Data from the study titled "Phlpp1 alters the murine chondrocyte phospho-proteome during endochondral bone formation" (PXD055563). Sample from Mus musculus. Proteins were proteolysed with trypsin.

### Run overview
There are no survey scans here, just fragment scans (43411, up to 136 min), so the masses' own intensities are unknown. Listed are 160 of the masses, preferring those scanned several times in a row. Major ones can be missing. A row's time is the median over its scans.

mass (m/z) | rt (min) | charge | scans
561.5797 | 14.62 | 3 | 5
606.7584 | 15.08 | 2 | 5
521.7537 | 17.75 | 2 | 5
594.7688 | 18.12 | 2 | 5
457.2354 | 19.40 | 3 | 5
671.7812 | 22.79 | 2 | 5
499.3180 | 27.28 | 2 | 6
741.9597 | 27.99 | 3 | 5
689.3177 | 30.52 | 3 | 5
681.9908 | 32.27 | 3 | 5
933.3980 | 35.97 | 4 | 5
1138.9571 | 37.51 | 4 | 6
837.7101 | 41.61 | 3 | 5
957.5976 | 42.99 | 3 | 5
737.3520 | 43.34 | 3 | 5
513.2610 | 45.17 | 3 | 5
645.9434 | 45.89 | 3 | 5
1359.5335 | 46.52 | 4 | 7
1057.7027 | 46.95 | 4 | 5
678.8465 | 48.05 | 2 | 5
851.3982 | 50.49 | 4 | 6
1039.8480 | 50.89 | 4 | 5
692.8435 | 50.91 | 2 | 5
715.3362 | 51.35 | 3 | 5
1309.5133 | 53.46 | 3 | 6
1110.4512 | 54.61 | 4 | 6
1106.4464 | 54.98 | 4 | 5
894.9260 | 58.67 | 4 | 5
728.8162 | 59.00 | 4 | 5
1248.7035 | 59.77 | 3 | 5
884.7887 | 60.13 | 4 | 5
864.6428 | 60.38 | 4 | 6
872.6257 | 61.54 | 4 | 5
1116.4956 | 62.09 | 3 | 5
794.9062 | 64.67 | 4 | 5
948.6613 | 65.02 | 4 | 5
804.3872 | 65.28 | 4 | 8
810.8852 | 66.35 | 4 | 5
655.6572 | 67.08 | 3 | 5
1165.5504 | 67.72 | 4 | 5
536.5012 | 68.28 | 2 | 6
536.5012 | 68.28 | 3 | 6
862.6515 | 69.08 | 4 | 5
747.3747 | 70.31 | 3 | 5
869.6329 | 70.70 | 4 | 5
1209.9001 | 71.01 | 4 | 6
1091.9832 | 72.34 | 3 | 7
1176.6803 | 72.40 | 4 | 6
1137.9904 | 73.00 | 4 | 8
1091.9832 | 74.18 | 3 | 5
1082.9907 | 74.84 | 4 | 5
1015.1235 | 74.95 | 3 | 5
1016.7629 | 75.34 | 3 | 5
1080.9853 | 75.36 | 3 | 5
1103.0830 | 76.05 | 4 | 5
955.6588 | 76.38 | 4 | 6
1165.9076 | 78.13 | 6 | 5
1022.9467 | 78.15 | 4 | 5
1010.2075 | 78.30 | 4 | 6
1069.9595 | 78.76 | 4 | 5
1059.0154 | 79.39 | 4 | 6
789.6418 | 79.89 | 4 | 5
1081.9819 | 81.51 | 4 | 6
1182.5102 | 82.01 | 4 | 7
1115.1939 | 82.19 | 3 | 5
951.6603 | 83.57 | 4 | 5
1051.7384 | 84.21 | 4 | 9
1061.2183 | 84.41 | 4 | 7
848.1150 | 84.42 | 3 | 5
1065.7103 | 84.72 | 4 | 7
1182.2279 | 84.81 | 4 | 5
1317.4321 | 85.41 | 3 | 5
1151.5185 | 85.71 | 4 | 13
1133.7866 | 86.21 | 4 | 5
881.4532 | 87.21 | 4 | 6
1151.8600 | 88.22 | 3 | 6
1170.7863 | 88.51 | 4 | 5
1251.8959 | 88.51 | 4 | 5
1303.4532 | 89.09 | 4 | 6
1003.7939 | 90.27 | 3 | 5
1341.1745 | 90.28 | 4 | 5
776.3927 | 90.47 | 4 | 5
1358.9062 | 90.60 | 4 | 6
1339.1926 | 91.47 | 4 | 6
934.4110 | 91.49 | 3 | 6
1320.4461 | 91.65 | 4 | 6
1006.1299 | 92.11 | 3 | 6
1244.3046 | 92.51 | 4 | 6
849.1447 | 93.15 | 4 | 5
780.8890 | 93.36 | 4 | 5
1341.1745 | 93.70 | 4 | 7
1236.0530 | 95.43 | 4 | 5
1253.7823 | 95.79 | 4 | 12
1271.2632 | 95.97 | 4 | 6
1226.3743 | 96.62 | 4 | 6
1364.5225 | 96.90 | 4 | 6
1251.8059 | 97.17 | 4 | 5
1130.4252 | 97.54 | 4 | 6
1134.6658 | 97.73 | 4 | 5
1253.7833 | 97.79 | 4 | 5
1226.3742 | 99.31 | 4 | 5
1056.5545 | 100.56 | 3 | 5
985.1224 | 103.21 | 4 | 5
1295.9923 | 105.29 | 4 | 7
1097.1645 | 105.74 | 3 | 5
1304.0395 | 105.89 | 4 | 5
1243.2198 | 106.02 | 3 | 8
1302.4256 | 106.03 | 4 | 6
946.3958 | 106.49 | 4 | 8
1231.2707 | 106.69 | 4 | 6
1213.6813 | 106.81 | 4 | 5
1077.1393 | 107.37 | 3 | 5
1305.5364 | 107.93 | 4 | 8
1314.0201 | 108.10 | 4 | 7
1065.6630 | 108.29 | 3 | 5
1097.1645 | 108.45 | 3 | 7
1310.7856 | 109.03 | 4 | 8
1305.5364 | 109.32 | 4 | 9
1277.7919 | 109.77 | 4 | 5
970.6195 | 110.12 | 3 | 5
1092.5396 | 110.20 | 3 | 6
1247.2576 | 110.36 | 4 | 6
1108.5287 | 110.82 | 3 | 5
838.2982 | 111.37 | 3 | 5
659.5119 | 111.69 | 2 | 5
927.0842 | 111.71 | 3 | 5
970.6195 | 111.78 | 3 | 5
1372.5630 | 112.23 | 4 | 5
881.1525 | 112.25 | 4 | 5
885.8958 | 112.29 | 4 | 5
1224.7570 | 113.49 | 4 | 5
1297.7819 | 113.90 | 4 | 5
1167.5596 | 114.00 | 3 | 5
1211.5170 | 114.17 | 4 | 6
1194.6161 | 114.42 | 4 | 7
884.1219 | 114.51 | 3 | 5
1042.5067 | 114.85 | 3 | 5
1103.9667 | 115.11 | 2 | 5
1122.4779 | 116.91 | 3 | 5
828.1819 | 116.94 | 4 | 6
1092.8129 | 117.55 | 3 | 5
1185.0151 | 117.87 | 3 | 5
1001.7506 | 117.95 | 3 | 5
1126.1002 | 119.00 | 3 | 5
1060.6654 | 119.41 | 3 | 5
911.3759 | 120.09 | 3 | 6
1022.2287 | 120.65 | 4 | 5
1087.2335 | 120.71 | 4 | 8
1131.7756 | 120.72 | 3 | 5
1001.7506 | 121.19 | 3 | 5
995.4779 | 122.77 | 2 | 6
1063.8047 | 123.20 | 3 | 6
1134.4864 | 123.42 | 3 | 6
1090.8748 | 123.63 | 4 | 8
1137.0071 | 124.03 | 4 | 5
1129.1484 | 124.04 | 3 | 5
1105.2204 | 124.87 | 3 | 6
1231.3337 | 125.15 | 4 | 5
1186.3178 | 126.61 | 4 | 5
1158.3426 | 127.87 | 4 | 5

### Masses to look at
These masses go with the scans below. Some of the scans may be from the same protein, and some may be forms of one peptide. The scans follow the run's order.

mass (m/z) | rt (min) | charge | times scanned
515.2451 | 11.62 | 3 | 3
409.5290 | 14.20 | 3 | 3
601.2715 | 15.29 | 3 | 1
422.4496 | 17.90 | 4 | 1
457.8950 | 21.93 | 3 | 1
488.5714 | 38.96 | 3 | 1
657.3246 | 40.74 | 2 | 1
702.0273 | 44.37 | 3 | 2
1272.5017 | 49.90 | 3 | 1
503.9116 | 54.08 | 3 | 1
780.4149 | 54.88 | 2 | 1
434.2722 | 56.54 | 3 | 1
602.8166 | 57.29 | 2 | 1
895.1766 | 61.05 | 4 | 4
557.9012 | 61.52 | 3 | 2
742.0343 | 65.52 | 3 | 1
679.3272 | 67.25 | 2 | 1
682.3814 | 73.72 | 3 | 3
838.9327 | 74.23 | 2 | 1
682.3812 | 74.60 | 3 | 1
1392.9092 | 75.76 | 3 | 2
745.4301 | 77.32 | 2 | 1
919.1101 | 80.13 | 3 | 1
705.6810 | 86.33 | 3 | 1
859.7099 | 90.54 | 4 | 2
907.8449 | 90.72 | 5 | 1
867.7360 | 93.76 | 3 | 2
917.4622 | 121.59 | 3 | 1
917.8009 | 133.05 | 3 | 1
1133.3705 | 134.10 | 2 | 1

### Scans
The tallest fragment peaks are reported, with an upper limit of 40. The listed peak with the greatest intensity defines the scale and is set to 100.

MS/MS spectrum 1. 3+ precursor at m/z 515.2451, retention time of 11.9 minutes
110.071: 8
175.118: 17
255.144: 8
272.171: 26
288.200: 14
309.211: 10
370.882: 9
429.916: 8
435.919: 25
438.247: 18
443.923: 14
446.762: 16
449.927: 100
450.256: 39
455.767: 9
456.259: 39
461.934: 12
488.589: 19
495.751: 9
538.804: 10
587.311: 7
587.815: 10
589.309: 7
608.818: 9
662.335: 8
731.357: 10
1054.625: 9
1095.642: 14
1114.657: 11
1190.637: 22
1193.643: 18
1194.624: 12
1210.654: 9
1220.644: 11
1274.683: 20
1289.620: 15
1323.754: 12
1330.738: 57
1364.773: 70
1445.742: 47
Peak labels: 175.118: y1 +R, 272.171: y2 +P, 456.259: y4 +PS, 309.211: b2++ +(+304.21)-RR, 255.144: y2-NH3, 438.247: y4-H2O, 662.335: y6-H3PO4, 495.751: b5-H3PO4++, 110.071: imm. H
Rank 1: (+304.21)-RRS(+79.97)HS(+79.97)PSPR, 0.90
From: Zinc finger protein 638 (Znf638, Q61464)

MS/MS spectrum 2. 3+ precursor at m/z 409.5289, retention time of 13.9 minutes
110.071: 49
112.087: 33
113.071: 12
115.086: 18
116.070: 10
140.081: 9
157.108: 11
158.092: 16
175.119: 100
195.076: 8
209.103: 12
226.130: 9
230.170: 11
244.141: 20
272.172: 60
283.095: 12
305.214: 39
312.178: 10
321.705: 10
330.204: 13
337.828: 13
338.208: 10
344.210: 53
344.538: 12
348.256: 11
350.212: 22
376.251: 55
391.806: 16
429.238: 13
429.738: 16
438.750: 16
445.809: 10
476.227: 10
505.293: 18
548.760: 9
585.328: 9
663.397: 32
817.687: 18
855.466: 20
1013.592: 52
Peak labels: none
Rank 1: unidentified

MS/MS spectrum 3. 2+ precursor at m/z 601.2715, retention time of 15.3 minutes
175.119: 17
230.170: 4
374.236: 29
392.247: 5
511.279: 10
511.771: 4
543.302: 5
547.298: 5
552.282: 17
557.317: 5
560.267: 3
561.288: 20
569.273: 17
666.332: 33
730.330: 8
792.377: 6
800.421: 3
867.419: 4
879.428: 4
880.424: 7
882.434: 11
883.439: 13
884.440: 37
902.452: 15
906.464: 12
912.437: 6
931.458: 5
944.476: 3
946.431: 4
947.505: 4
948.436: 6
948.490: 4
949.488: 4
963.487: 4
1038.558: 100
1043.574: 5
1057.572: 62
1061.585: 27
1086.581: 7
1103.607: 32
Peak labels: 175.119: y1 +R, 730.330: y6, 569.273: b2 +(+304.21)-S(+79.97)P, 666.332: y6-CH4SO, 552.282: parent-H3PO4++
Rank 1: (+304.21)-S(+79.97)PSHSM(+15.99)R, 0.65; else (+304.21)-SPS(+79.97)HSM(+15.99)R, 0.15; else (+304.21)-SPSHS(+79.97)M(+15.99)R, 0.05
From: Histone-lysine N-methyltransferase 2A (Kmt2a, P55200)

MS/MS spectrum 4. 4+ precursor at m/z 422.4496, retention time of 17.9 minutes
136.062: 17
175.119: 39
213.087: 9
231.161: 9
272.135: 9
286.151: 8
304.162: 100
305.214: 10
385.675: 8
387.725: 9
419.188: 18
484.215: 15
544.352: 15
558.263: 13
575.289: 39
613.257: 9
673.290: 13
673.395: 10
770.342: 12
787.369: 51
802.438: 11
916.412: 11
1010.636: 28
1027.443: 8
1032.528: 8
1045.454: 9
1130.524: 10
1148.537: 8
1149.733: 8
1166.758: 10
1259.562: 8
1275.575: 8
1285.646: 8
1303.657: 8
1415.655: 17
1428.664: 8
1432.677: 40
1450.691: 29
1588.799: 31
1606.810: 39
Peak labels: 175.119: y1 +R, 304.162: y2 +E, 419.188: y3 +D, 575.289: y4 +R, 787.369: y6 +PD, 916.412: y7 +E, 1045.454: y8 +E, 231.161: b1++ +(+304.21)-R, 286.151: y2-H2O, 558.263: y4-NH3, 673.290: y5-NH3, 770.342: y6-NH3, 385.675: y6-NH3++, 1027.443: y8-H2O, 544.352: b2-H3PO4, 673.395: b3-H3PO4, 802.438: b4-H3PO4, 1285.646: b8-H3PO4, 213.087: int. PD, 272.135: int. DR, 484.215: int. PDRD, 613.257: int. PDRDE, 305.214: intact tag
Rank 1: (+304.21)-RT(+79.97)EEPDRDER, 0.99
From: Luc7-like protein 3 (Luc7l3, Q5SUF2)

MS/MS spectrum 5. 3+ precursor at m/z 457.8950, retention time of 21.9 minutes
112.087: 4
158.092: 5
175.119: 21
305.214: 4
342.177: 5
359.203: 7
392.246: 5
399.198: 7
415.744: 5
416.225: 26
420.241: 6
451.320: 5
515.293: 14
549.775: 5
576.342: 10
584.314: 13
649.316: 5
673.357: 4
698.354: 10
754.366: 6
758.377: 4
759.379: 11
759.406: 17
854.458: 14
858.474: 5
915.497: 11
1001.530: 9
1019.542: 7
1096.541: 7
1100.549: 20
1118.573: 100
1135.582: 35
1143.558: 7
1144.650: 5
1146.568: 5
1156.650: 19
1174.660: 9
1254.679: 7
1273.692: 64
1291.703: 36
Peak labels: 175.119: y1 +R, 359.203: y3 +PS, 416.225: y4 +G, 515.293: y5 +V, 420.241: b1 +(+304.21)-D, 576.342: b2 +R, 158.092: y1-NH3, 342.177: y3-NH3, 399.198: y4-NH3, 584.314: y6-H3PO4, 698.354: y7-H3PO4, 854.458: y8-H3PO4, 673.357: b3-NH3, 759.406: b4-H3PO4, 858.474: b5-H3PO4, 915.497: b6-H3PO4, 392.246: a1, 112.087: imm. R-NH3, 305.214: intact tag
Rank 1: (+304.21)-DRNS(+79.97)VGPSR, 0.99
From: DnaJ homolog subfamily B member 4 (Dnajb4, Q9D832)

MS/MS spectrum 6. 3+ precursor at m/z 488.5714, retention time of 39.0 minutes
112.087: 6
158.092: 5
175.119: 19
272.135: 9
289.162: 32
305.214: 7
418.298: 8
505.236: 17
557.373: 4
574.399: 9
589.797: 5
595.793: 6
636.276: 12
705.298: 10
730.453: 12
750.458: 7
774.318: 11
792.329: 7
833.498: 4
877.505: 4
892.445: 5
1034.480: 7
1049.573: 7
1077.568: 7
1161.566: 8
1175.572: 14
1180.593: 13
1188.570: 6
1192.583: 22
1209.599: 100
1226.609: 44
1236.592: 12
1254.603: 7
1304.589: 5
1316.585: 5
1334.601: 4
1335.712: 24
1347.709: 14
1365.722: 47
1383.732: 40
Peak labels: 175.119: y1 +R, 289.162: y2 +N, 505.236: y4 +SE, 636.276: y5 +M, 418.298: b1 +(+304.21)-L, 574.399: b2 +R, 158.092: y1-NH3, 272.135: y2-NH3, 705.298: y6-H3PO4, 792.329: y7-H3PO4, 557.373: b2-NH3, 730.453: b4-H3PO4, 1077.568: b7-H3PO4, 112.087: imm. R-NH3, 305.214: intact tag
Rank 1: (+304.21)-LRSS(+79.97)MSENR, 0.85; else (+304.21)-LRS(+79.97)SMSENR, 0.15
From: IQ motif and SEC7 domain-containing protein 1 (Iqsec1, Q8R0S2)

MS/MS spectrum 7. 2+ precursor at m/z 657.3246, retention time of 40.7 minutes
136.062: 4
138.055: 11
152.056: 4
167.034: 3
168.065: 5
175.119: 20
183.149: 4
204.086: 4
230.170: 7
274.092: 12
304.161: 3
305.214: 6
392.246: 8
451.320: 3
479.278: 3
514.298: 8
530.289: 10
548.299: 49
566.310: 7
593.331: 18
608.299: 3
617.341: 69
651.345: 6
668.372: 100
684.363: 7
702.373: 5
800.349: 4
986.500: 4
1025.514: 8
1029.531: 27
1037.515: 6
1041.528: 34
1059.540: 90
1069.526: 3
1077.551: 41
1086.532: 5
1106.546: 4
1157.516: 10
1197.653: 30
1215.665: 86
Peak labels: 175.119: y1 +R, 304.161: y2 +E, 514.298: y4 +PI, 668.372: y6 +PG, 392.246: b1 +(+304.21)-S, 479.278: b2 +S, 800.349: b5 +S(+79.97)PG, 651.345: y6-NH3, 548.299: b3-H3PO4, 702.373: b5-H3PO4, 305.214: intact tag
Rank 1: (+304.21)-SSS(+79.97)PGPIER, 0.99
From: Predicted gene 7694 (Gm7694, J3QNH8)

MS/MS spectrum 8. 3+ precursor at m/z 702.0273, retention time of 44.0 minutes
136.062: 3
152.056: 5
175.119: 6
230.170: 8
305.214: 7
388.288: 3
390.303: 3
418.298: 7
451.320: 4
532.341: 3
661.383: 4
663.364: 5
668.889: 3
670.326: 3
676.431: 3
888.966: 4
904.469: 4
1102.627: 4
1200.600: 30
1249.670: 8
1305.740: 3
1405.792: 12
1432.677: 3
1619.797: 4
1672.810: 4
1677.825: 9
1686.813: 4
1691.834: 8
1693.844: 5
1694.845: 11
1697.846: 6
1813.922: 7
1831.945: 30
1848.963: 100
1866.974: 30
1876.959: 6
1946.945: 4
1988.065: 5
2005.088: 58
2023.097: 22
Peak labels: 175.119: y1 +R, 1200.600: y7, 418.298: b1 +(+304.21)-I, 532.341: b2 +N, 661.383: b3 +E, 904.469: b5 +NE, 668.889: b6++ +K(+304.21), 670.326: y6-H3PO4, 1102.627: y7-H3PO4, 1405.792: b7-H3PO4, 390.303: a1, 305.214: intact tag
Rank 1: (+304.21)-INENEK(+304.21)S(+79.97)PSQNR, 0.75; else (+304.21)-INENEK(+304.21)SPS(+79.97)QNR, 0.20
From: Fizzy-related protein homolog (Fzr1, Q9R1K5)

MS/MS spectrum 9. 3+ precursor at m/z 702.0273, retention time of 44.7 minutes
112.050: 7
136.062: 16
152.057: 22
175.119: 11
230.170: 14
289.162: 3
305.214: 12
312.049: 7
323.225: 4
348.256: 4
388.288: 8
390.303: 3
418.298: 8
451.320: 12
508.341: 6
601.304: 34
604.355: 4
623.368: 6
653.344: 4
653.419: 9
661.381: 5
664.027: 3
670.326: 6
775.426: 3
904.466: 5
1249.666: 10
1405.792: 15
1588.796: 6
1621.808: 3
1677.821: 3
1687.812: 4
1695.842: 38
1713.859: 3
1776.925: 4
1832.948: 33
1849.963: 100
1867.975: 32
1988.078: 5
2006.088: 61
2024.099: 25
Peak labels: 175.119: y1 +R, 289.162: y2 +N, 601.304: y5 +PSQ, 418.298: b1 +(+304.21)-I, 661.381: b3 +NE, 775.426: b4 +N, 904.466: b5 +E, 670.326: y6-H3PO4, 1588.796: y11-H3PO4, 1405.792: b7-H3PO4, 390.303: a1, 305.214: intact tag
Rank 1: (+304.21)-INENEK(+304.21)S(+79.97)PSQNR, 0.99
From: Fizzy-related protein homolog (Fzr1, Q9R1K5)

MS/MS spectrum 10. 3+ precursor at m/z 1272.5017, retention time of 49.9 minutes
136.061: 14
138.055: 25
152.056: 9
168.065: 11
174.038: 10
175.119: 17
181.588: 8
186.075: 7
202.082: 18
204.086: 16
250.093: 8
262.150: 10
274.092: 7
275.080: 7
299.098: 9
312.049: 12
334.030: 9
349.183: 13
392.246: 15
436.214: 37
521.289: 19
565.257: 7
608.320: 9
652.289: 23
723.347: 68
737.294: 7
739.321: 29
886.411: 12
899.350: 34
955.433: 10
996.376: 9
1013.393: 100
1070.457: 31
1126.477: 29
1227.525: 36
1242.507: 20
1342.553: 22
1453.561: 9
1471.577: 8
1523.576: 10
Peak labels: 175.119: y1 +R, 262.150: y2 +S, 349.183: y3 +S, 436.214: y4 +S, 565.257: y5 +E, 652.289: y6 +S, 739.321: y7 +S, 899.350: y8 +C(+57.02), 1013.393: y9 +N, 1126.477: y10 +I, 1227.525: y11 +T, 1342.553: y12 +D, 392.246: b1 +(+304.21)-S, 521.289: b2 +E, 608.320: b3 +S, 723.347: b4 +D, 886.411: b5 +Y, 996.376: y9-NH3, 955.433: b6-H3PO4, 1070.457: b7-H3PO4, 1242.507: b9-H3PO4, 1471.577: b11-H3PO4, 202.082: int. NS, 275.080: int. NC(+57.02)
Rank 1: (+304.21)-SESDYS(+79.97)DGDNDSINSTSNSNDTINC(+57.02)SSESSSR, 0.95
From: IQ motif and SEC7 domain-containing protein 1 (Iqsec1, Q8R0S2)

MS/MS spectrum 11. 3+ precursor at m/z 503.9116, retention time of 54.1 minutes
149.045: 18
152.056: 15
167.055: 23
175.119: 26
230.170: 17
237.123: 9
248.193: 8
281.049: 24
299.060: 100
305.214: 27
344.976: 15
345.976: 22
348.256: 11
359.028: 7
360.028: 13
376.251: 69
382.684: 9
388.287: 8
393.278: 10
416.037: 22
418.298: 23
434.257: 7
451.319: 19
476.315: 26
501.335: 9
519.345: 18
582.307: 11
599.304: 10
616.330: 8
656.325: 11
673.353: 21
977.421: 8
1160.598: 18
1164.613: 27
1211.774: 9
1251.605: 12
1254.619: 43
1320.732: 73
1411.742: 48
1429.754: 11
Peak labels: 175.119: y1 +R, 418.298: b1 +(+304.21)-L, 519.345: b2 +T, 382.684: y6-H3PO4++, 501.335: b2-H2O, 305.214: intact tag
Rank 1: (+304.21)-LTEGC(+57.02)S(+79.97)FRR, 0.90
From: Small ribosomal subunit protein eS27 (Rps27, Q6ZWU9) (or a close relative)

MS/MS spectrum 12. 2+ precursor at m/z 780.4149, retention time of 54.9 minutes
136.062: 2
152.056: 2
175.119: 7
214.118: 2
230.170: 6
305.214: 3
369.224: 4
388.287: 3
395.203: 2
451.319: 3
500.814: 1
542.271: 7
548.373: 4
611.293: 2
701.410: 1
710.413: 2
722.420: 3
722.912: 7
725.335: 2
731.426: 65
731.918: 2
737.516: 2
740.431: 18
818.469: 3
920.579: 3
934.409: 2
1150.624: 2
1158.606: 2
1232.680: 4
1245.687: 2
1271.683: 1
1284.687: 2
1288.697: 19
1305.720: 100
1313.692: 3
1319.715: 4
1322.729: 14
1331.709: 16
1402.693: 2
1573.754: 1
Peak labels: 175.119: y1 +R, 395.203: y3 +GY, 542.271: y4 +F, 737.516: b1 +(+304.21)-K(+304.21), 611.293: y5-H3PO4, 725.335: y6-H3PO4, 920.579: b3-H3PO4, 731.426: parent-H3PO4++, 305.214: intact tag
Rank 1: (+304.21)-K(+304.21)NS(+79.97)FGYR, 0.99
From: La-related protein 4B (Larp4b, Q6A0A2)

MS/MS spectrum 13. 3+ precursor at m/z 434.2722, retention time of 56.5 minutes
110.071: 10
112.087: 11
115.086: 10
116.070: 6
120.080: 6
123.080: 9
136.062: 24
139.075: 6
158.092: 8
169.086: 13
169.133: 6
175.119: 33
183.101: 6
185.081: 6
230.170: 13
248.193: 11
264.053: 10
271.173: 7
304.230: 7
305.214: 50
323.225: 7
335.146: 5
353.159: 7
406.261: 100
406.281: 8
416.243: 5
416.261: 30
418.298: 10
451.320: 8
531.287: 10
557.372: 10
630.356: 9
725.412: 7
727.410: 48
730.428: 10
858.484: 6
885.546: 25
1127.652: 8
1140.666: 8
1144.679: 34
Peak labels: 175.119: y1 +R, 416.261: y3 +QL, 531.287: y4 +D, 630.356: y5 +V, 727.410: y6 +P, 418.298: b1 +(+304.21)-L, 885.546: b5, 158.092: y1-NH3, 271.173: y2-NH3, 557.372: b2-NH3, 112.087: imm. R-NH3, 305.214: intact tag
Rank 1: (+304.21)-LRPVDQLR, 0.99
From: Nuclear pore complex protein Nup155 (Nup155, Q99P88)

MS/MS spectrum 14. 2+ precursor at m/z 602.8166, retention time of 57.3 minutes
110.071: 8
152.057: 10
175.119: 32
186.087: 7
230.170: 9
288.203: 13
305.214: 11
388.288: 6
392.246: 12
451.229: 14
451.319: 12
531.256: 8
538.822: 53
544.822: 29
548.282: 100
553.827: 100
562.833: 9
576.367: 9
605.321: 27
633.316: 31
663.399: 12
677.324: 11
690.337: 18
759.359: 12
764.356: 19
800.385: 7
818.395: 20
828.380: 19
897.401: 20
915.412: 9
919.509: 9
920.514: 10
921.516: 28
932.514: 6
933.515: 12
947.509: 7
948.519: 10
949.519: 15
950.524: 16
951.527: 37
Peak labels: 175.119: y1 +R, 288.203: y2 +L, 392.246: b1 +(+304.21)-S, 576.367: b3 +AL, 663.399: b4 +S, 553.827: parent-H3PO4++, 305.214: intact tag
Rank 1: (+304.21)-SALSSS(+79.97)LR, 0.60; else (+304.21)-SALSS(+79.97)SLR, 0.30; else (+304.21)-SALS(+79.97)SSLR, 0.05
From: IQ motif and SEC7 domain-containing protein 1 (Iqsec1, Q8R0S2)

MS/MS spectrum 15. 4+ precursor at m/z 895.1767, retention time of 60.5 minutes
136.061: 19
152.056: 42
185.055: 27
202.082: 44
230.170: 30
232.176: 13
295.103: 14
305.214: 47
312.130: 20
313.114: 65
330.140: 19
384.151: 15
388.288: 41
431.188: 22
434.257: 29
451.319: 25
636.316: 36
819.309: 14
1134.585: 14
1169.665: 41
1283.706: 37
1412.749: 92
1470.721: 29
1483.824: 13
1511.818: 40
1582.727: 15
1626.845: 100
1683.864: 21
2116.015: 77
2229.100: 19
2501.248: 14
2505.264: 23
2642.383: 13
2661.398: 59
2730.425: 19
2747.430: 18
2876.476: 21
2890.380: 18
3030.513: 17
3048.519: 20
Peak labels: 434.257: b1 +(+304.21)-E, 636.316: b3 +SD, 1169.665: b5 +TK(+304.21), 1283.706: b6 +N, 1412.749: b7 +E, 1511.818: b8 +V, 1626.845: b9 +N(+0.98), 1683.864: b10 +G, 2116.015: b14, 2229.100: b15 +I, 2661.398: b16 +K(+304.21), 202.082: y2-H2O, 330.140: y3-H2O, 431.188: y4-H3PO4, 819.309: y8-H3PO4, 2730.425: b17-H2O, 1483.824: a8, 305.214: intact tag
Rank 1: (+304.21)-ESDTK(+304.21)NEVN(+0.98)GTSEDIK(+304.21)SEGDT(+79.97)QSN, 0.85; else none of these, 0.15
From: Luc7-like protein 3 (Luc7l3, Q5SUF2)

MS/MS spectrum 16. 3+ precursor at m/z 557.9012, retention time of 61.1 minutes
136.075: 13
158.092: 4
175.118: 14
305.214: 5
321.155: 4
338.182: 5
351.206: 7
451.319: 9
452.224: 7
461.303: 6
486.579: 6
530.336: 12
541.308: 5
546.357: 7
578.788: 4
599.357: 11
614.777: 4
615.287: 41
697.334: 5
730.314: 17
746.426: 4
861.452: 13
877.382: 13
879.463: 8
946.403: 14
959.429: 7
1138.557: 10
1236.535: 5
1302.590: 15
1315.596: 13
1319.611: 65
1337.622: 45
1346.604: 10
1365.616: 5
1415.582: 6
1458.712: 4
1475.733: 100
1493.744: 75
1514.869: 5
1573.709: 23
Peak labels: 175.118: y1 +R, 338.182: y2 +Y, 452.224: y3 +N, 615.287: y4 +Y, 730.314: y5 +D, 877.382: y6 +F, 158.092: y1-NH3, 321.155: y2-NH3, 946.403: y7-H3PO4, 530.336: b2-H3PO4, 697.334: b3-H3PO4, 959.429: b5-H3PO4, 1236.535: b7-H3PO4, 136.075: imm. Y, 305.214: intact tag
Rank 1: (+304.21)-S(+79.97)RS(+79.97)FDYNYR, 0.99
From: Serine/arginine-rich splicing factor 10 (Srsf10, Q9R0U0)

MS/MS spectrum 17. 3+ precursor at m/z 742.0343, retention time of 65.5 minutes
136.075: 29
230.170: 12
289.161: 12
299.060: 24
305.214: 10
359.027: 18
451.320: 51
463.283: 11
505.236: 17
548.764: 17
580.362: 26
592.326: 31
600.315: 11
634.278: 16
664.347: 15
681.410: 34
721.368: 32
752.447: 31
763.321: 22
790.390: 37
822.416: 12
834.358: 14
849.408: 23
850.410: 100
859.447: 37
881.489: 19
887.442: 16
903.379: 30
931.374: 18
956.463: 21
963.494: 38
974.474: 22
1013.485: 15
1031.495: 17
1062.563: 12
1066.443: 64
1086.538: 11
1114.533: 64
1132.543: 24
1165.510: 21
Peak labels: 451.320: y1 +K(+304.21), 580.362: y2 +E, 681.410: y3 +T, 752.447: y4 +A, 881.489: y5 +E, 463.283: b2 +(+304.21)-SA, 592.326: b3 +E, 721.368: b4 +E, 790.390: b5-H3PO4, 887.442: b6-H3PO4, 974.474: b7-H3PO4, 1031.495: b8-H3PO4, 1132.543: b9-H3PO4, 305.214: intact tag
Rank 1: (+304.21)-SAEES(+79.97)PSGTLEATEK(+304.21), 0.98
From: Zinc finger protein 638 (Znf638, Q61464)

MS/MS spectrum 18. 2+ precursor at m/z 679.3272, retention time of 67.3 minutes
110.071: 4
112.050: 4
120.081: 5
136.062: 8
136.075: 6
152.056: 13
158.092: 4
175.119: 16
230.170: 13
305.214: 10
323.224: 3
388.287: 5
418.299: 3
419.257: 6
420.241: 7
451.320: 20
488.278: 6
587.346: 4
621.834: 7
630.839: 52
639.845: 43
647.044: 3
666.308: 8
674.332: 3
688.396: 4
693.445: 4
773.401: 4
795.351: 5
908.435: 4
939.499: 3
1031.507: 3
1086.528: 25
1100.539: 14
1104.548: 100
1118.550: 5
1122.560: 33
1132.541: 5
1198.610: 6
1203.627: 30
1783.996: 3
Peak labels: 175.119: y1 +R, 419.257: b1 +(+304.21)-N, 158.092: y1-NH3, 488.278: b2-H3PO4, 587.346: b3-H3PO4, 688.396: b4-H3PO4, 120.081: imm. F, 136.075: imm. Y, 305.214: intact tag
Rank 1: (+304.21)-NS(+79.97)VTYSFR, 0.80; else none of these, 0.20
From: IQ motif and SEC7 domain-containing protein 1 (Iqsec1, Q8R0S2), if the peptide is right

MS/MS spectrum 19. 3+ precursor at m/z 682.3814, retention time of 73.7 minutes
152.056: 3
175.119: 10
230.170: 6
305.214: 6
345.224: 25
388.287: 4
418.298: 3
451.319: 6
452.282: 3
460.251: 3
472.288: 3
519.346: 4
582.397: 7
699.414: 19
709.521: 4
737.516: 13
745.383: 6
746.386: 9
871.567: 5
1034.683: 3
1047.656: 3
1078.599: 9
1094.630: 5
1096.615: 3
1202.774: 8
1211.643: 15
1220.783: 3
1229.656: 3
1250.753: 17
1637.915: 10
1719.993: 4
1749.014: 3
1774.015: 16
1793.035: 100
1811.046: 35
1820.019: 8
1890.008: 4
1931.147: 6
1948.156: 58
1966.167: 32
Peak labels: 175.119: y1 +R, 345.224: y3 +GL, 460.251: y4 +D, 745.383: y7 +PST, 737.516: b1 +(+304.21)-K(+304.21), 1034.683: b4 +PLS, 1202.774: b6-H3PO4, 709.521: a1, 305.214: intact tag
Rank 1: (+304.21)-K(+304.21)PLSVS(+79.97)PSTDGLR, 0.95
From: Isoform 2 of Sorbin and SH3 domain-containing protein 2 (Sorbs2, Q3UTJ2-2) (or a close relative)

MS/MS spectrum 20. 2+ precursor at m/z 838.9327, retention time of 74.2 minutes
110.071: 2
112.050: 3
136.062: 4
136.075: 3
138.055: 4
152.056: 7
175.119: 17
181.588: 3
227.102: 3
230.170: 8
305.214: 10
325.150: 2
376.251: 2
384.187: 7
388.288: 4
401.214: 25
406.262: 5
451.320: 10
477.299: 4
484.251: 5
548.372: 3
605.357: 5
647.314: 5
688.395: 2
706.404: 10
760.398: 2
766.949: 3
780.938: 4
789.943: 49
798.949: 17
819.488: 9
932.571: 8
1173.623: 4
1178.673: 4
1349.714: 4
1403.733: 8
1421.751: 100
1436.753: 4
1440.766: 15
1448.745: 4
Peak labels: 175.119: y1 +R, 401.214: y3 +PE, 406.262: b1 +(+304.21)-T, 477.299: b2 +A, 605.357: b3 +Q, 706.404: b4 +T, 819.488: b5 +L, 932.571: b6 +L, 384.187: y3-NH3, 484.251: y4-H3PO4, 647.314: y5-H3PO4, 760.398: y6-H3PO4, 1173.623: y10-H3PO4, 688.395: b4-H2O, 1178.673: b8-H3PO4, 789.943: parent-H3PO4++, 227.102: int. PE, 136.075: imm. Y, 305.214: intact tag
Rank 1: (+304.21)-TAQTLLYT(+79.97)PER, 0.99
From: Treslin (Ticrr, Q8BQ33)

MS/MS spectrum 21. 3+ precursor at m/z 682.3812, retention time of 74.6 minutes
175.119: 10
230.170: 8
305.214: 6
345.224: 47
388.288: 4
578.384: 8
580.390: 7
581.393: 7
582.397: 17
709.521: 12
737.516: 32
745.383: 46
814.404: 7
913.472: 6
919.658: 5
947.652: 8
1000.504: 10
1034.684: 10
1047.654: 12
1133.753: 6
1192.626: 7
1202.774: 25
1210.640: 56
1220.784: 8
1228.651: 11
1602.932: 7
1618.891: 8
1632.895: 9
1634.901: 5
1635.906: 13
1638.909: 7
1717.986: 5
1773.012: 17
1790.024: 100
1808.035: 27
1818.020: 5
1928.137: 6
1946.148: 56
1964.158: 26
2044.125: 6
The same precursor as scan 19. Shared peaks include that scan's b1, b4, y1, y3 and y7.
Peak labels: 175.119: y1 +R, 345.224: y3 +GL, 745.383: y7, 737.516: b1 +(+304.21)-K(+304.21), 947.652: b3 +PL, 1034.684: b4 +S, 1133.753: b5 +V, 814.404: y8-H3PO4, 913.472: y9-H3PO4, 1000.504: y10-H3PO4, 1210.640: y12-H3PO4, 1202.774: b6-H3PO4, 1602.932: b10-H3PO4, 709.521: a1, 919.658: a3, 305.214: intact tag
Rank 1: (+304.21)-K(+304.21)PLSVS(+79.97)PSTDGLR, 0.98
From: Isoform 2 of Sorbin and SH3 domain-containing protein 2 (Sorbs2, Q3UTJ2-2) (or a close relative)

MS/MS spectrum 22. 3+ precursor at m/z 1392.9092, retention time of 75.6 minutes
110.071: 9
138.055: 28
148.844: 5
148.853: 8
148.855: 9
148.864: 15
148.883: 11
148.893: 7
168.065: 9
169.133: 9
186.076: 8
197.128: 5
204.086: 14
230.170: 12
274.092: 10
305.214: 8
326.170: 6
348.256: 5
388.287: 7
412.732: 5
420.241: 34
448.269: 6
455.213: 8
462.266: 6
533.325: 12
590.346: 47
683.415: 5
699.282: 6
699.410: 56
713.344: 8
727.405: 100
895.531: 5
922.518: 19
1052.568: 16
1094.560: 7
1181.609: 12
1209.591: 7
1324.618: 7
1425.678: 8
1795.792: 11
Peak labels: 922.518: y5, 1094.560: y7 +GD, 1209.591: y8 +D, 1324.618: y9 +D, 420.241: b1 +(+304.21)-D, 533.325: b2 +L, 590.346: b3 +G, 727.405: b4 +H, 412.732: b5++ +P, 462.266: b6++ +V, 1052.568: b7 +E, 1181.609: b8 +E, 1425.678: b10 +ED, 713.344: b10++, 1795.792: b14-H3PO4, 699.410: a4, 169.133: int. PV-CO, 197.128: int. PV, 326.170: int. PVE, 455.213: int. PVEE, 699.282: int. PVEEED, 110.071: imm. H, 305.214: intact tag
Rank 1: (+304.21)-DLGHPVEEEDES(+79.97)GDQEDDDDEIDDGDK(+304.21)DQDI, 0.90
From: General vesicular transport factor p115 (Uso1, Q9Z1Z0)

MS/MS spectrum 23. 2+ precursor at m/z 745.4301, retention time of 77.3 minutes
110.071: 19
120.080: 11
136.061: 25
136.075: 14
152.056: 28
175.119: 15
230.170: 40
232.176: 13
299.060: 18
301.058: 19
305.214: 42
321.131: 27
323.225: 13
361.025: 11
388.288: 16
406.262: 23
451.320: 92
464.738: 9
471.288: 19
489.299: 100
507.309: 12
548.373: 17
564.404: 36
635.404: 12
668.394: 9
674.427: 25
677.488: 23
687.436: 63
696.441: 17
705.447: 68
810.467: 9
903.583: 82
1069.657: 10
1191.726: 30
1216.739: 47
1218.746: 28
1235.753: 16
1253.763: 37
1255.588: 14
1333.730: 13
Peak labels: 451.320: y1 +K(+304.21), 564.404: y2 +I, 677.488: y3 +I, 903.583: y5 +PE, 406.262: b1 +(+304.21)-T, 489.299: b2-H3PO4, 696.441: parent-H3PO4++, 305.214: intact tag
Rank 1: (+304.21)-TT(+79.97)PEIIK(+304.21), 0.99
From: Treslin (Ticrr, Q8BQ33)

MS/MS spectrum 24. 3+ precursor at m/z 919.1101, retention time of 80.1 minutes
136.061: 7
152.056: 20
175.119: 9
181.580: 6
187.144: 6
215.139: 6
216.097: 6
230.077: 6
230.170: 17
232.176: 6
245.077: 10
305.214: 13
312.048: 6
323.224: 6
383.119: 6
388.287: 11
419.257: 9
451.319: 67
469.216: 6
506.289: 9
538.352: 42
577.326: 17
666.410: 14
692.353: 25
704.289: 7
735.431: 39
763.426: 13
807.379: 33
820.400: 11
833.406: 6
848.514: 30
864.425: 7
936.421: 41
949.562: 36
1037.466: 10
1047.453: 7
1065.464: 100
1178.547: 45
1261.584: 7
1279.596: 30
Peak labels: 451.319: y1 +K(+304.21), 538.352: y2 +S, 666.410: y3 +Q, 833.406: y4 +S(+79.97), 419.257: b1 +(+304.21)-N, 506.289: b2 +S, 577.326: b3 +A, 692.353: b4 +D, 807.379: b5 +D, 936.421: b6 +E, 1065.464: b7 +E, 1178.547: b8 +L, 1279.596: b9 +T, 735.431: y4-H3PO4, 848.514: y5-H3PO4, 949.562: y6-H3PO4, 1047.453: b7-H2O, 1261.584: b9-H2O, 1037.466: a7, 187.144: int. LT-CO, 215.139: int. LT, 216.097: int. TN, 230.077: int. ND, 245.077: int. DE, 305.214: intact tag
Rank 1: (+304.21)-NSADDEELTNDSLTLS(+79.97)QSK(+304.21), 0.99
From: PHD finger protein 14 (Phf14, Q9D4H9)

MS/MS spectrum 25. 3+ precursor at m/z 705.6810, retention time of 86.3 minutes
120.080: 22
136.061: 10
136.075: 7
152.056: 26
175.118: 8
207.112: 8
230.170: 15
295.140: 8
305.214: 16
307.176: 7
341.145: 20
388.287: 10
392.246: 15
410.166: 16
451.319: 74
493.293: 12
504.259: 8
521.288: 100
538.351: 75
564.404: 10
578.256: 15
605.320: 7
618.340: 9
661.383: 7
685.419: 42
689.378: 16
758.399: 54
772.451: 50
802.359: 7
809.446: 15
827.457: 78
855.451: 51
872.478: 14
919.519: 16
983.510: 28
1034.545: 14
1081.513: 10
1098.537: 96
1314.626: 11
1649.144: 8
Peak labels: 451.319: y1 +K(+304.21), 538.351: y2 +S, 685.419: y3 +F, 772.451: y4 +S, 919.519: y5 +F, 1034.545: y6 +D, 392.246: b1 +(+304.21)-S, 521.288: b2 +E, 618.340: b3 +P, 689.378: b4 +A, 758.399: b5-H3PO4, 855.451: b6-H3PO4, 983.510: b7-H3PO4, 1098.537: b8-H3PO4, 493.293: a2, 661.383: a4, 341.145: int. PQD, 120.080: imm. F, 305.214: intact tag
Rank 1: (+304.21)-SEPAS(+79.97)PQDFSFSK(+304.21), 0.99
From: Nuclear receptor-interacting protein 1 (Nrip1, Q8CBD1)

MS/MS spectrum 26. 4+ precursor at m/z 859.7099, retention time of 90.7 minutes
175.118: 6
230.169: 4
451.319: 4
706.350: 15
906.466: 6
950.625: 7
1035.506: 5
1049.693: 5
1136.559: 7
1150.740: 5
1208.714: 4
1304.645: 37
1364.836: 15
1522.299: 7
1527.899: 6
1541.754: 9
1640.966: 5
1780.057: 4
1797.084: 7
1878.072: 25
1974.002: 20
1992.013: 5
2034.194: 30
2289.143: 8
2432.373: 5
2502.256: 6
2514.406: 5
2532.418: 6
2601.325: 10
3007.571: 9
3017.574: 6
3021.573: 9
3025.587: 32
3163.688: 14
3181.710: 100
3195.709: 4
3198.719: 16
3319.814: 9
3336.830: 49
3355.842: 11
Peak labels: 175.118: y1 +R, 706.350: y6, 906.466: y8 +TV, 1035.506: y9 +E, 1136.559: y10 +T, 1304.645: y12 +PA, 950.625: b3 +(+304.21)-K(+304.21)VN, 1049.693: b4 +V, 1150.740: b5 +T, 1364.836: b7 +VD, 1527.899: b8 +Y, 1797.084: b10 +IR, 1541.754: y15-H3PO4, 1974.002: y18-H3PO4, 2289.143: y21-H3PO4, 2502.256: y23-H3PO4, 2601.325: y24-H3PO4, 1780.057: b10-NH3, 2034.194: b13-H3PO4, 2432.373: b17-H3PO4
Rank 1: (+304.21)-K(+304.21)VNVTVDYIRPAS(+79.97)PATETVPAFSER, 0.99
From: Staphylococcal nuclease domain-containing protein 1 (Snd1, Q78PY7)

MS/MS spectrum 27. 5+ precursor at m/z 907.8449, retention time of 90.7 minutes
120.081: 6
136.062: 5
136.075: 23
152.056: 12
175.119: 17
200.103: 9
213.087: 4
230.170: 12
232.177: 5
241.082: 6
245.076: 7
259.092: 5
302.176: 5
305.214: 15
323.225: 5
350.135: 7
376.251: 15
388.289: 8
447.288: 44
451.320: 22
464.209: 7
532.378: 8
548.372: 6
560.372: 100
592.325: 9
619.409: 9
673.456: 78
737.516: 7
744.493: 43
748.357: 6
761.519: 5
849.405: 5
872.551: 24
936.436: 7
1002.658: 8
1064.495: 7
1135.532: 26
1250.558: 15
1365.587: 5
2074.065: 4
Peak labels: 175.119: y1 +R, 464.209: y4 +SSD, 748.357: y7 +ANV, 849.405: y8 +T, 936.436: y9 +S, 1064.495: y11 +GA, 1135.532: y12 +A, 1250.558: y13 +D, 1365.587: y14 +D, 376.251: b1 +(+304.21)-A, 447.288: b2 +A, 560.372: b3 +L, 673.456: b4 +L, 744.493: b5 +A, 872.551: b6 +Q, 532.378: a3, 200.103: int. AQ, 241.082: int. EE-H2O, 245.076: int. DE, 259.092: int. EE, 136.075: imm. Y, 305.214: intact tag
Rank 1: (+304.21)-AALLAQY(+79.97)ADVTDEEDEADK(+304.21)K(+304.21)DDAGASTANVSSDR at M+1, 0.45; else (+304.21)-AALLAQYADVT(+79.97)DEEDEADK(+304.21)K(+304.21)DDAGASTANVSSDR at M+1, 0.40
From: Coiled-coil domain-containing protein 43 (Ccdc43, Q9CR29)

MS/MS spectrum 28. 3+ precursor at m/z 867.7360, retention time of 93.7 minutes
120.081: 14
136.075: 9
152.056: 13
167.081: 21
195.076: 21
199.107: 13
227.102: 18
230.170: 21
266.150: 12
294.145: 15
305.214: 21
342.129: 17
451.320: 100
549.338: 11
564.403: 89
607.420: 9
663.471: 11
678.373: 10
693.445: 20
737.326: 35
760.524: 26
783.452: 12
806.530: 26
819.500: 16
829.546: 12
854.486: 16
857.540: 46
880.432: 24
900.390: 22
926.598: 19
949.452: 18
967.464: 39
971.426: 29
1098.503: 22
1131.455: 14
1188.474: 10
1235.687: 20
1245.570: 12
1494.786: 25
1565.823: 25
Peak labels: 451.320: y1 +K(+304.21), 564.403: y2 +L, 693.445: y3 +E, 806.530: y4 +L, 737.326: b4, 900.390: b5 +Y, 971.426: b6 +A, 1131.455: b7 +C(+57.02), 1188.474: b8 +G, 136.075: imm. Y, 305.214: intact tag
Rank 1: (+304.21)-SDDDYAC(+57.02)GDS(+79.97)PEVLELK(+304.21), 0.99
From: Microtubule-associated tumor suppressor 1 homolog (Mtus1, Q5HZI1)

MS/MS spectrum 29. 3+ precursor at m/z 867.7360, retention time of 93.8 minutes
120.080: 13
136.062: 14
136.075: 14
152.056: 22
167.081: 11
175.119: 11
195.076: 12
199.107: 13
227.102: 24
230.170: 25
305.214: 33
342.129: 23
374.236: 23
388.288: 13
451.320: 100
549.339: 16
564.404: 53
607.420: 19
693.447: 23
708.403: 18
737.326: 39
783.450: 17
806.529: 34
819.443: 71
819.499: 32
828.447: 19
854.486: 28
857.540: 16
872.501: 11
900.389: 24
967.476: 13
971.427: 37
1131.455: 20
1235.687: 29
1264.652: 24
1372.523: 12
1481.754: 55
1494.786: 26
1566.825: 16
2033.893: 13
The same precursor as scan 28 and at about the same time. The peaks in common include that scan's b4, b5, b6, b7, y1, y2, y3 and y4.
Peak labels: 451.320: y1 +K(+304.21), 564.404: y2 +L, 693.447: y3 +E, 806.529: y4 +L, 737.326: b4, 900.389: b5 +Y, 971.427: b6 +A, 1131.455: b7 +C(+57.02), 1372.523: b10-H3PO4, 136.075: imm. Y, 305.214: intact tag
Rank 1: (+304.21)-SDDDYAC(+57.02)GDS(+79.97)PEVLELK(+304.21), 0.99
From: Microtubule-associated tumor suppressor 1 homolog (Mtus1, Q5HZI1)

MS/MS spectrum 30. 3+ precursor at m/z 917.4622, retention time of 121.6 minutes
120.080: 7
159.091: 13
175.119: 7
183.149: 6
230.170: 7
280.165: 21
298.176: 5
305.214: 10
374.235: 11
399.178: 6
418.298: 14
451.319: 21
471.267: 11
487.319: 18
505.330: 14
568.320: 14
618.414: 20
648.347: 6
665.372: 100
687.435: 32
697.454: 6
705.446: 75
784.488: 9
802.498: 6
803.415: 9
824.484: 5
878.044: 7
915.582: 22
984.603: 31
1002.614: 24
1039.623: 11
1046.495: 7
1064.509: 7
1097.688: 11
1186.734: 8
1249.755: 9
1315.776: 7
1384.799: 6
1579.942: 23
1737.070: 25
Peak labels: 175.119: y1 +R, 471.267: y4 +PQA, 568.320: y5 +P, 665.372: y6 +P, 418.298: b1 +(+304.21)-L, 505.330: b2 +S, 618.414: b3 +L, 705.446: b4 +S, 802.498: b5 +P, 915.582: b6 +I, 1002.614: b7 +S, 1186.734: b9 +LA, 1315.776: b10 +E, 648.347: y6-NH3, 1064.509: y10-H3PO4, 487.319: b2-H2O, 687.435: b4-H2O, 784.488: b5-H2O, 984.603: b7-H2O, 1097.688: b8-H2O, 1384.799: b11-H2O, 280.165: int. LSP-H2O, 298.176: int. LSP, 159.091: imm. W, 305.214: intact tag
Rank 1: (+304.21)-LSLSPISLAESWENSS(+79.97)PPPQAR, 0.75; else (+304.21)-LSLSPISLAESWENS(+79.97)SPPPQAR, 0.20; else (+304.21)-LSLSPISLAES(+79.97)WENSSPPPQAR, 0.05
From: Predicted gene 7694 (Gm7694, J3QNH8)

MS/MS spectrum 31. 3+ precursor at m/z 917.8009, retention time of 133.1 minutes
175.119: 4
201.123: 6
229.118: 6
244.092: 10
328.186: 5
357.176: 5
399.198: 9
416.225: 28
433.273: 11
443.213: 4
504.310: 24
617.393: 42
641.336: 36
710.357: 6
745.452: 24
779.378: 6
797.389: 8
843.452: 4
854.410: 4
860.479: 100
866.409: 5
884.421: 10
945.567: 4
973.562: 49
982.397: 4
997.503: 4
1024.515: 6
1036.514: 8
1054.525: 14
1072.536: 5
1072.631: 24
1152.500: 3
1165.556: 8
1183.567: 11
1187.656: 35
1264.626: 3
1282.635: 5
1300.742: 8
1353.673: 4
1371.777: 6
Peak labels: 175.119: y1 +R, 416.225: y4 +PGS, 641.336: y6 +PQ, 982.397: y9 +SSS(+79.97), 1152.500: y11 +GL, 433.273: b1 +(+304.21)-Q, 504.310: b2 +A, 617.393: b3 +L, 745.452: b4 +Q, 860.479: b5 +D, 973.562: b6 +L, 1072.631: b7 +V, 1187.656: b8 +D, 1300.742: b9 +L, 1371.777: b10 +A, 399.198: y4-NH3, 710.357: y7-H3PO4, 797.389: y8-H3PO4, 884.421: y9-H3PO4, 997.503: y10-H3PO4, 1054.525: y11-H3PO4, 1183.567: y12-H3PO4, 1282.635: y13-H3PO4, 1353.673: y14-H3PO4, 843.452: b5-NH3, 945.567: a6, 201.123: int. LS, 229.118: int. DL, 244.092: int. QD, 328.186: int. DLV, 357.176: int. LQD, 443.213: int. DLVD
Rank 1: (+304.21)-QALQDLVDLAVEGLSSS(+79.97)PQPGSR, 0.95
From: Structure-specific endonuclease subunit SLX4 (Slx4, Q6P1D7)

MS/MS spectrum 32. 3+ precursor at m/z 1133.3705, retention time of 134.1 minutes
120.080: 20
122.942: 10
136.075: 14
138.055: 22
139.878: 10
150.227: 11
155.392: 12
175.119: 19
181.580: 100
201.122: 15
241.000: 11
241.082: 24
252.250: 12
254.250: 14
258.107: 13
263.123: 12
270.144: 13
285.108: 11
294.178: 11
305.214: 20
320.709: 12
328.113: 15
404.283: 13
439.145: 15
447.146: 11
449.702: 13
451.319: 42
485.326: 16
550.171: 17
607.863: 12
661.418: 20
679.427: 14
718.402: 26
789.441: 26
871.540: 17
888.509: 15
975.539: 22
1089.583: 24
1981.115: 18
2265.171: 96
Peak labels: none
Rank 1: unidentified

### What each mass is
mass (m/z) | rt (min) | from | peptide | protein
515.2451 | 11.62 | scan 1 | (+304.21)-RRS(+79.97)HS(+79.97)PSPR | Znf638
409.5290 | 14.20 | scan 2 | no label | -
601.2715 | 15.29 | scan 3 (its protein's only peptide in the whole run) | (+304.21)-S(+79.97)PSHSM(+15.99)R (site uncertain) | Kmt2a (rests on one peptide)
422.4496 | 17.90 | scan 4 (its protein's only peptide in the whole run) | (+304.21)-RT(+79.97)EEPDRDER | Luc7l3 (rests on one peptide)
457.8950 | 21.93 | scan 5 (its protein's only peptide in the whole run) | (+304.21)-DRNS(+79.97)VGPSR | Dnajb4 (rests on one peptide)
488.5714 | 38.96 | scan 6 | (+304.21)-LRSS(+79.97)MSENR (site uncertain) | Iqsec1
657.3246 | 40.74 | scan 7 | (+304.21)-SSS(+79.97)PGPIER | Predicted gene 7694 (J3QNH8)
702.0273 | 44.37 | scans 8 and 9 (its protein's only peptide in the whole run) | (+304.21)-INENEK(+304.21)S(+79.97)PSQNR | Fzr1 (rests on one peptide)
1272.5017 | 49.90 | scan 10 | (+304.21)-SESDYS(+79.97)DGDNDSINSTSNSNDTINC(+57.02)SSESSSR | Iqsec1
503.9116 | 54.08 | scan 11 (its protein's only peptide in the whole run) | (+304.21)-LTEGC(+57.02)S(+79.97)FRR | Rps27 (or a close relative) (rests on one peptide)
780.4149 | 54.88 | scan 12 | (+304.21)-K(+304.21)NS(+79.97)FGYR | Larp4b
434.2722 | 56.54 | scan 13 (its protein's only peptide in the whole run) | (+304.21)-LRPVDQLR | Nup155 (rests on one peptide)
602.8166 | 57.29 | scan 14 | (+304.21)-SALSSS(+79.97)LR (site uncertain) | Iqsec1
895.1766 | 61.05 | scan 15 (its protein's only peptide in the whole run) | (+304.21)-ESDTK(+304.21)NEVN(+0.98)GTSEDIK(+304.21)SEGDT(+79.97)QSN | Luc7l3 (rests on one peptide)
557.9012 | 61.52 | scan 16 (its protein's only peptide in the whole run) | (+304.21)-S(+79.97)RS(+79.97)FDYNYR | Srsf10 (rests on one peptide)
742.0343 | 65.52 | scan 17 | (+304.21)-SAEES(+79.97)PSGTLEATEK(+304.21) | Znf638
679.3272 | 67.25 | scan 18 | (+304.21)-NS(+79.97)VTYSFR (uncertain) | Iqsec1, if the peptide is right
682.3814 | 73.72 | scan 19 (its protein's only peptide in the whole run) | (+304.21)-K(+304.21)PLSVS(+79.97)PSTDGLR | Sorbs2 (or a close relative) (rests on one peptide)
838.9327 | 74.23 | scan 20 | (+304.21)-TAQTLLYT(+79.97)PER | Ticrr
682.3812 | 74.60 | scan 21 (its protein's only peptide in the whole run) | (+304.21)-K(+304.21)PLSVS(+79.97)PSTDGLR | Sorbs2 (or a close relative) (rests on one peptide)
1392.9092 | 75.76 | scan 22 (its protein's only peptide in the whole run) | (+304.21)-DLGHPVEEEDES(+79.97)GDQEDDDDEIDDGDK(+304.21)DQDI | Uso1 (rests on one peptide)
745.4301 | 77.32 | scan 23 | (+304.21)-TT(+79.97)PEIIK(+304.21) | Ticrr
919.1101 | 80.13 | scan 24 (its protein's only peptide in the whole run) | (+304.21)-NSADDEELTNDSLTLS(+79.97)QSK(+304.21) | Phf14 (rests on one peptide)
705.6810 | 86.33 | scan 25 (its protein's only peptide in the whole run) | (+304.21)-SEPAS(+79.97)PQDFSFSK(+304.21) | Nrip1 (rests on one peptide)
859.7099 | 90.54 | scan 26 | (+304.21)-K(+304.21)VNVTVDYIRPAS(+79.97)PATETVPAFSER | Snd1
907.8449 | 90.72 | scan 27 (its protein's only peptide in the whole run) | (+304.21)-AALLAQY(+79.97)ADVTDEEDEADK(+304.21)K(+304.21)DDAGASTANVSSDR at M+1 (site uncertain) | Ccdc43 (rests on one peptide)
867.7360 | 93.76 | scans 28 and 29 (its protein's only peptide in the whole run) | (+304.21)-SDDDYAC(+57.02)GDS(+79.97)PEVLELK(+304.21) | Mtus1 (rests on one peptide)
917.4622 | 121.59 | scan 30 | (+304.21)-LSLSPISLAESWENSS(+79.97)PPPQAR (site uncertain) | Predicted gene 7694 (J3QNH8)
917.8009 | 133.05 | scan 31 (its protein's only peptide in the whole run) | (+304.21)-QALQDLVDLAVEGLSSS(+79.97)PQPGSR | Slx4 (rests on one peptide)
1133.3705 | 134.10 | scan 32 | no label | -

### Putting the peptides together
- Scans 1 and 17: 2 peptides of Zinc finger protein 638 (Znf638, Q61464). These scans cover residues 484-492 and 877-891 of its 1960 residues.
- Scans 4 and 15: 2 peptides of Luc7-like protein 3 (Luc7l3, Q5SUF2). These scans cover residues 237-246 and 409-432 of its 432 residues.
- Scans 6, 10 and 14: 3 peptides of IQ motif and SEC7 domain-containing protein 1 (Iqsec1, Q8R0S2). These scans cover residues 156-164, 459-490 and 918-925 of its 961 residues. Scan 18 may belong here too.
- Scans 7 and 30: 2 peptides of Predicted gene 7694 (Gm7694, J3QNH8). These scans cover residues 219-227 and 232-253 of its 270 residues.
- Scans 20 and 23: 2 peptides of Treslin (Ticrr, Q8BQ33). These scans cover residues 1127-1137 and 1662-1668 of its 1889 residues.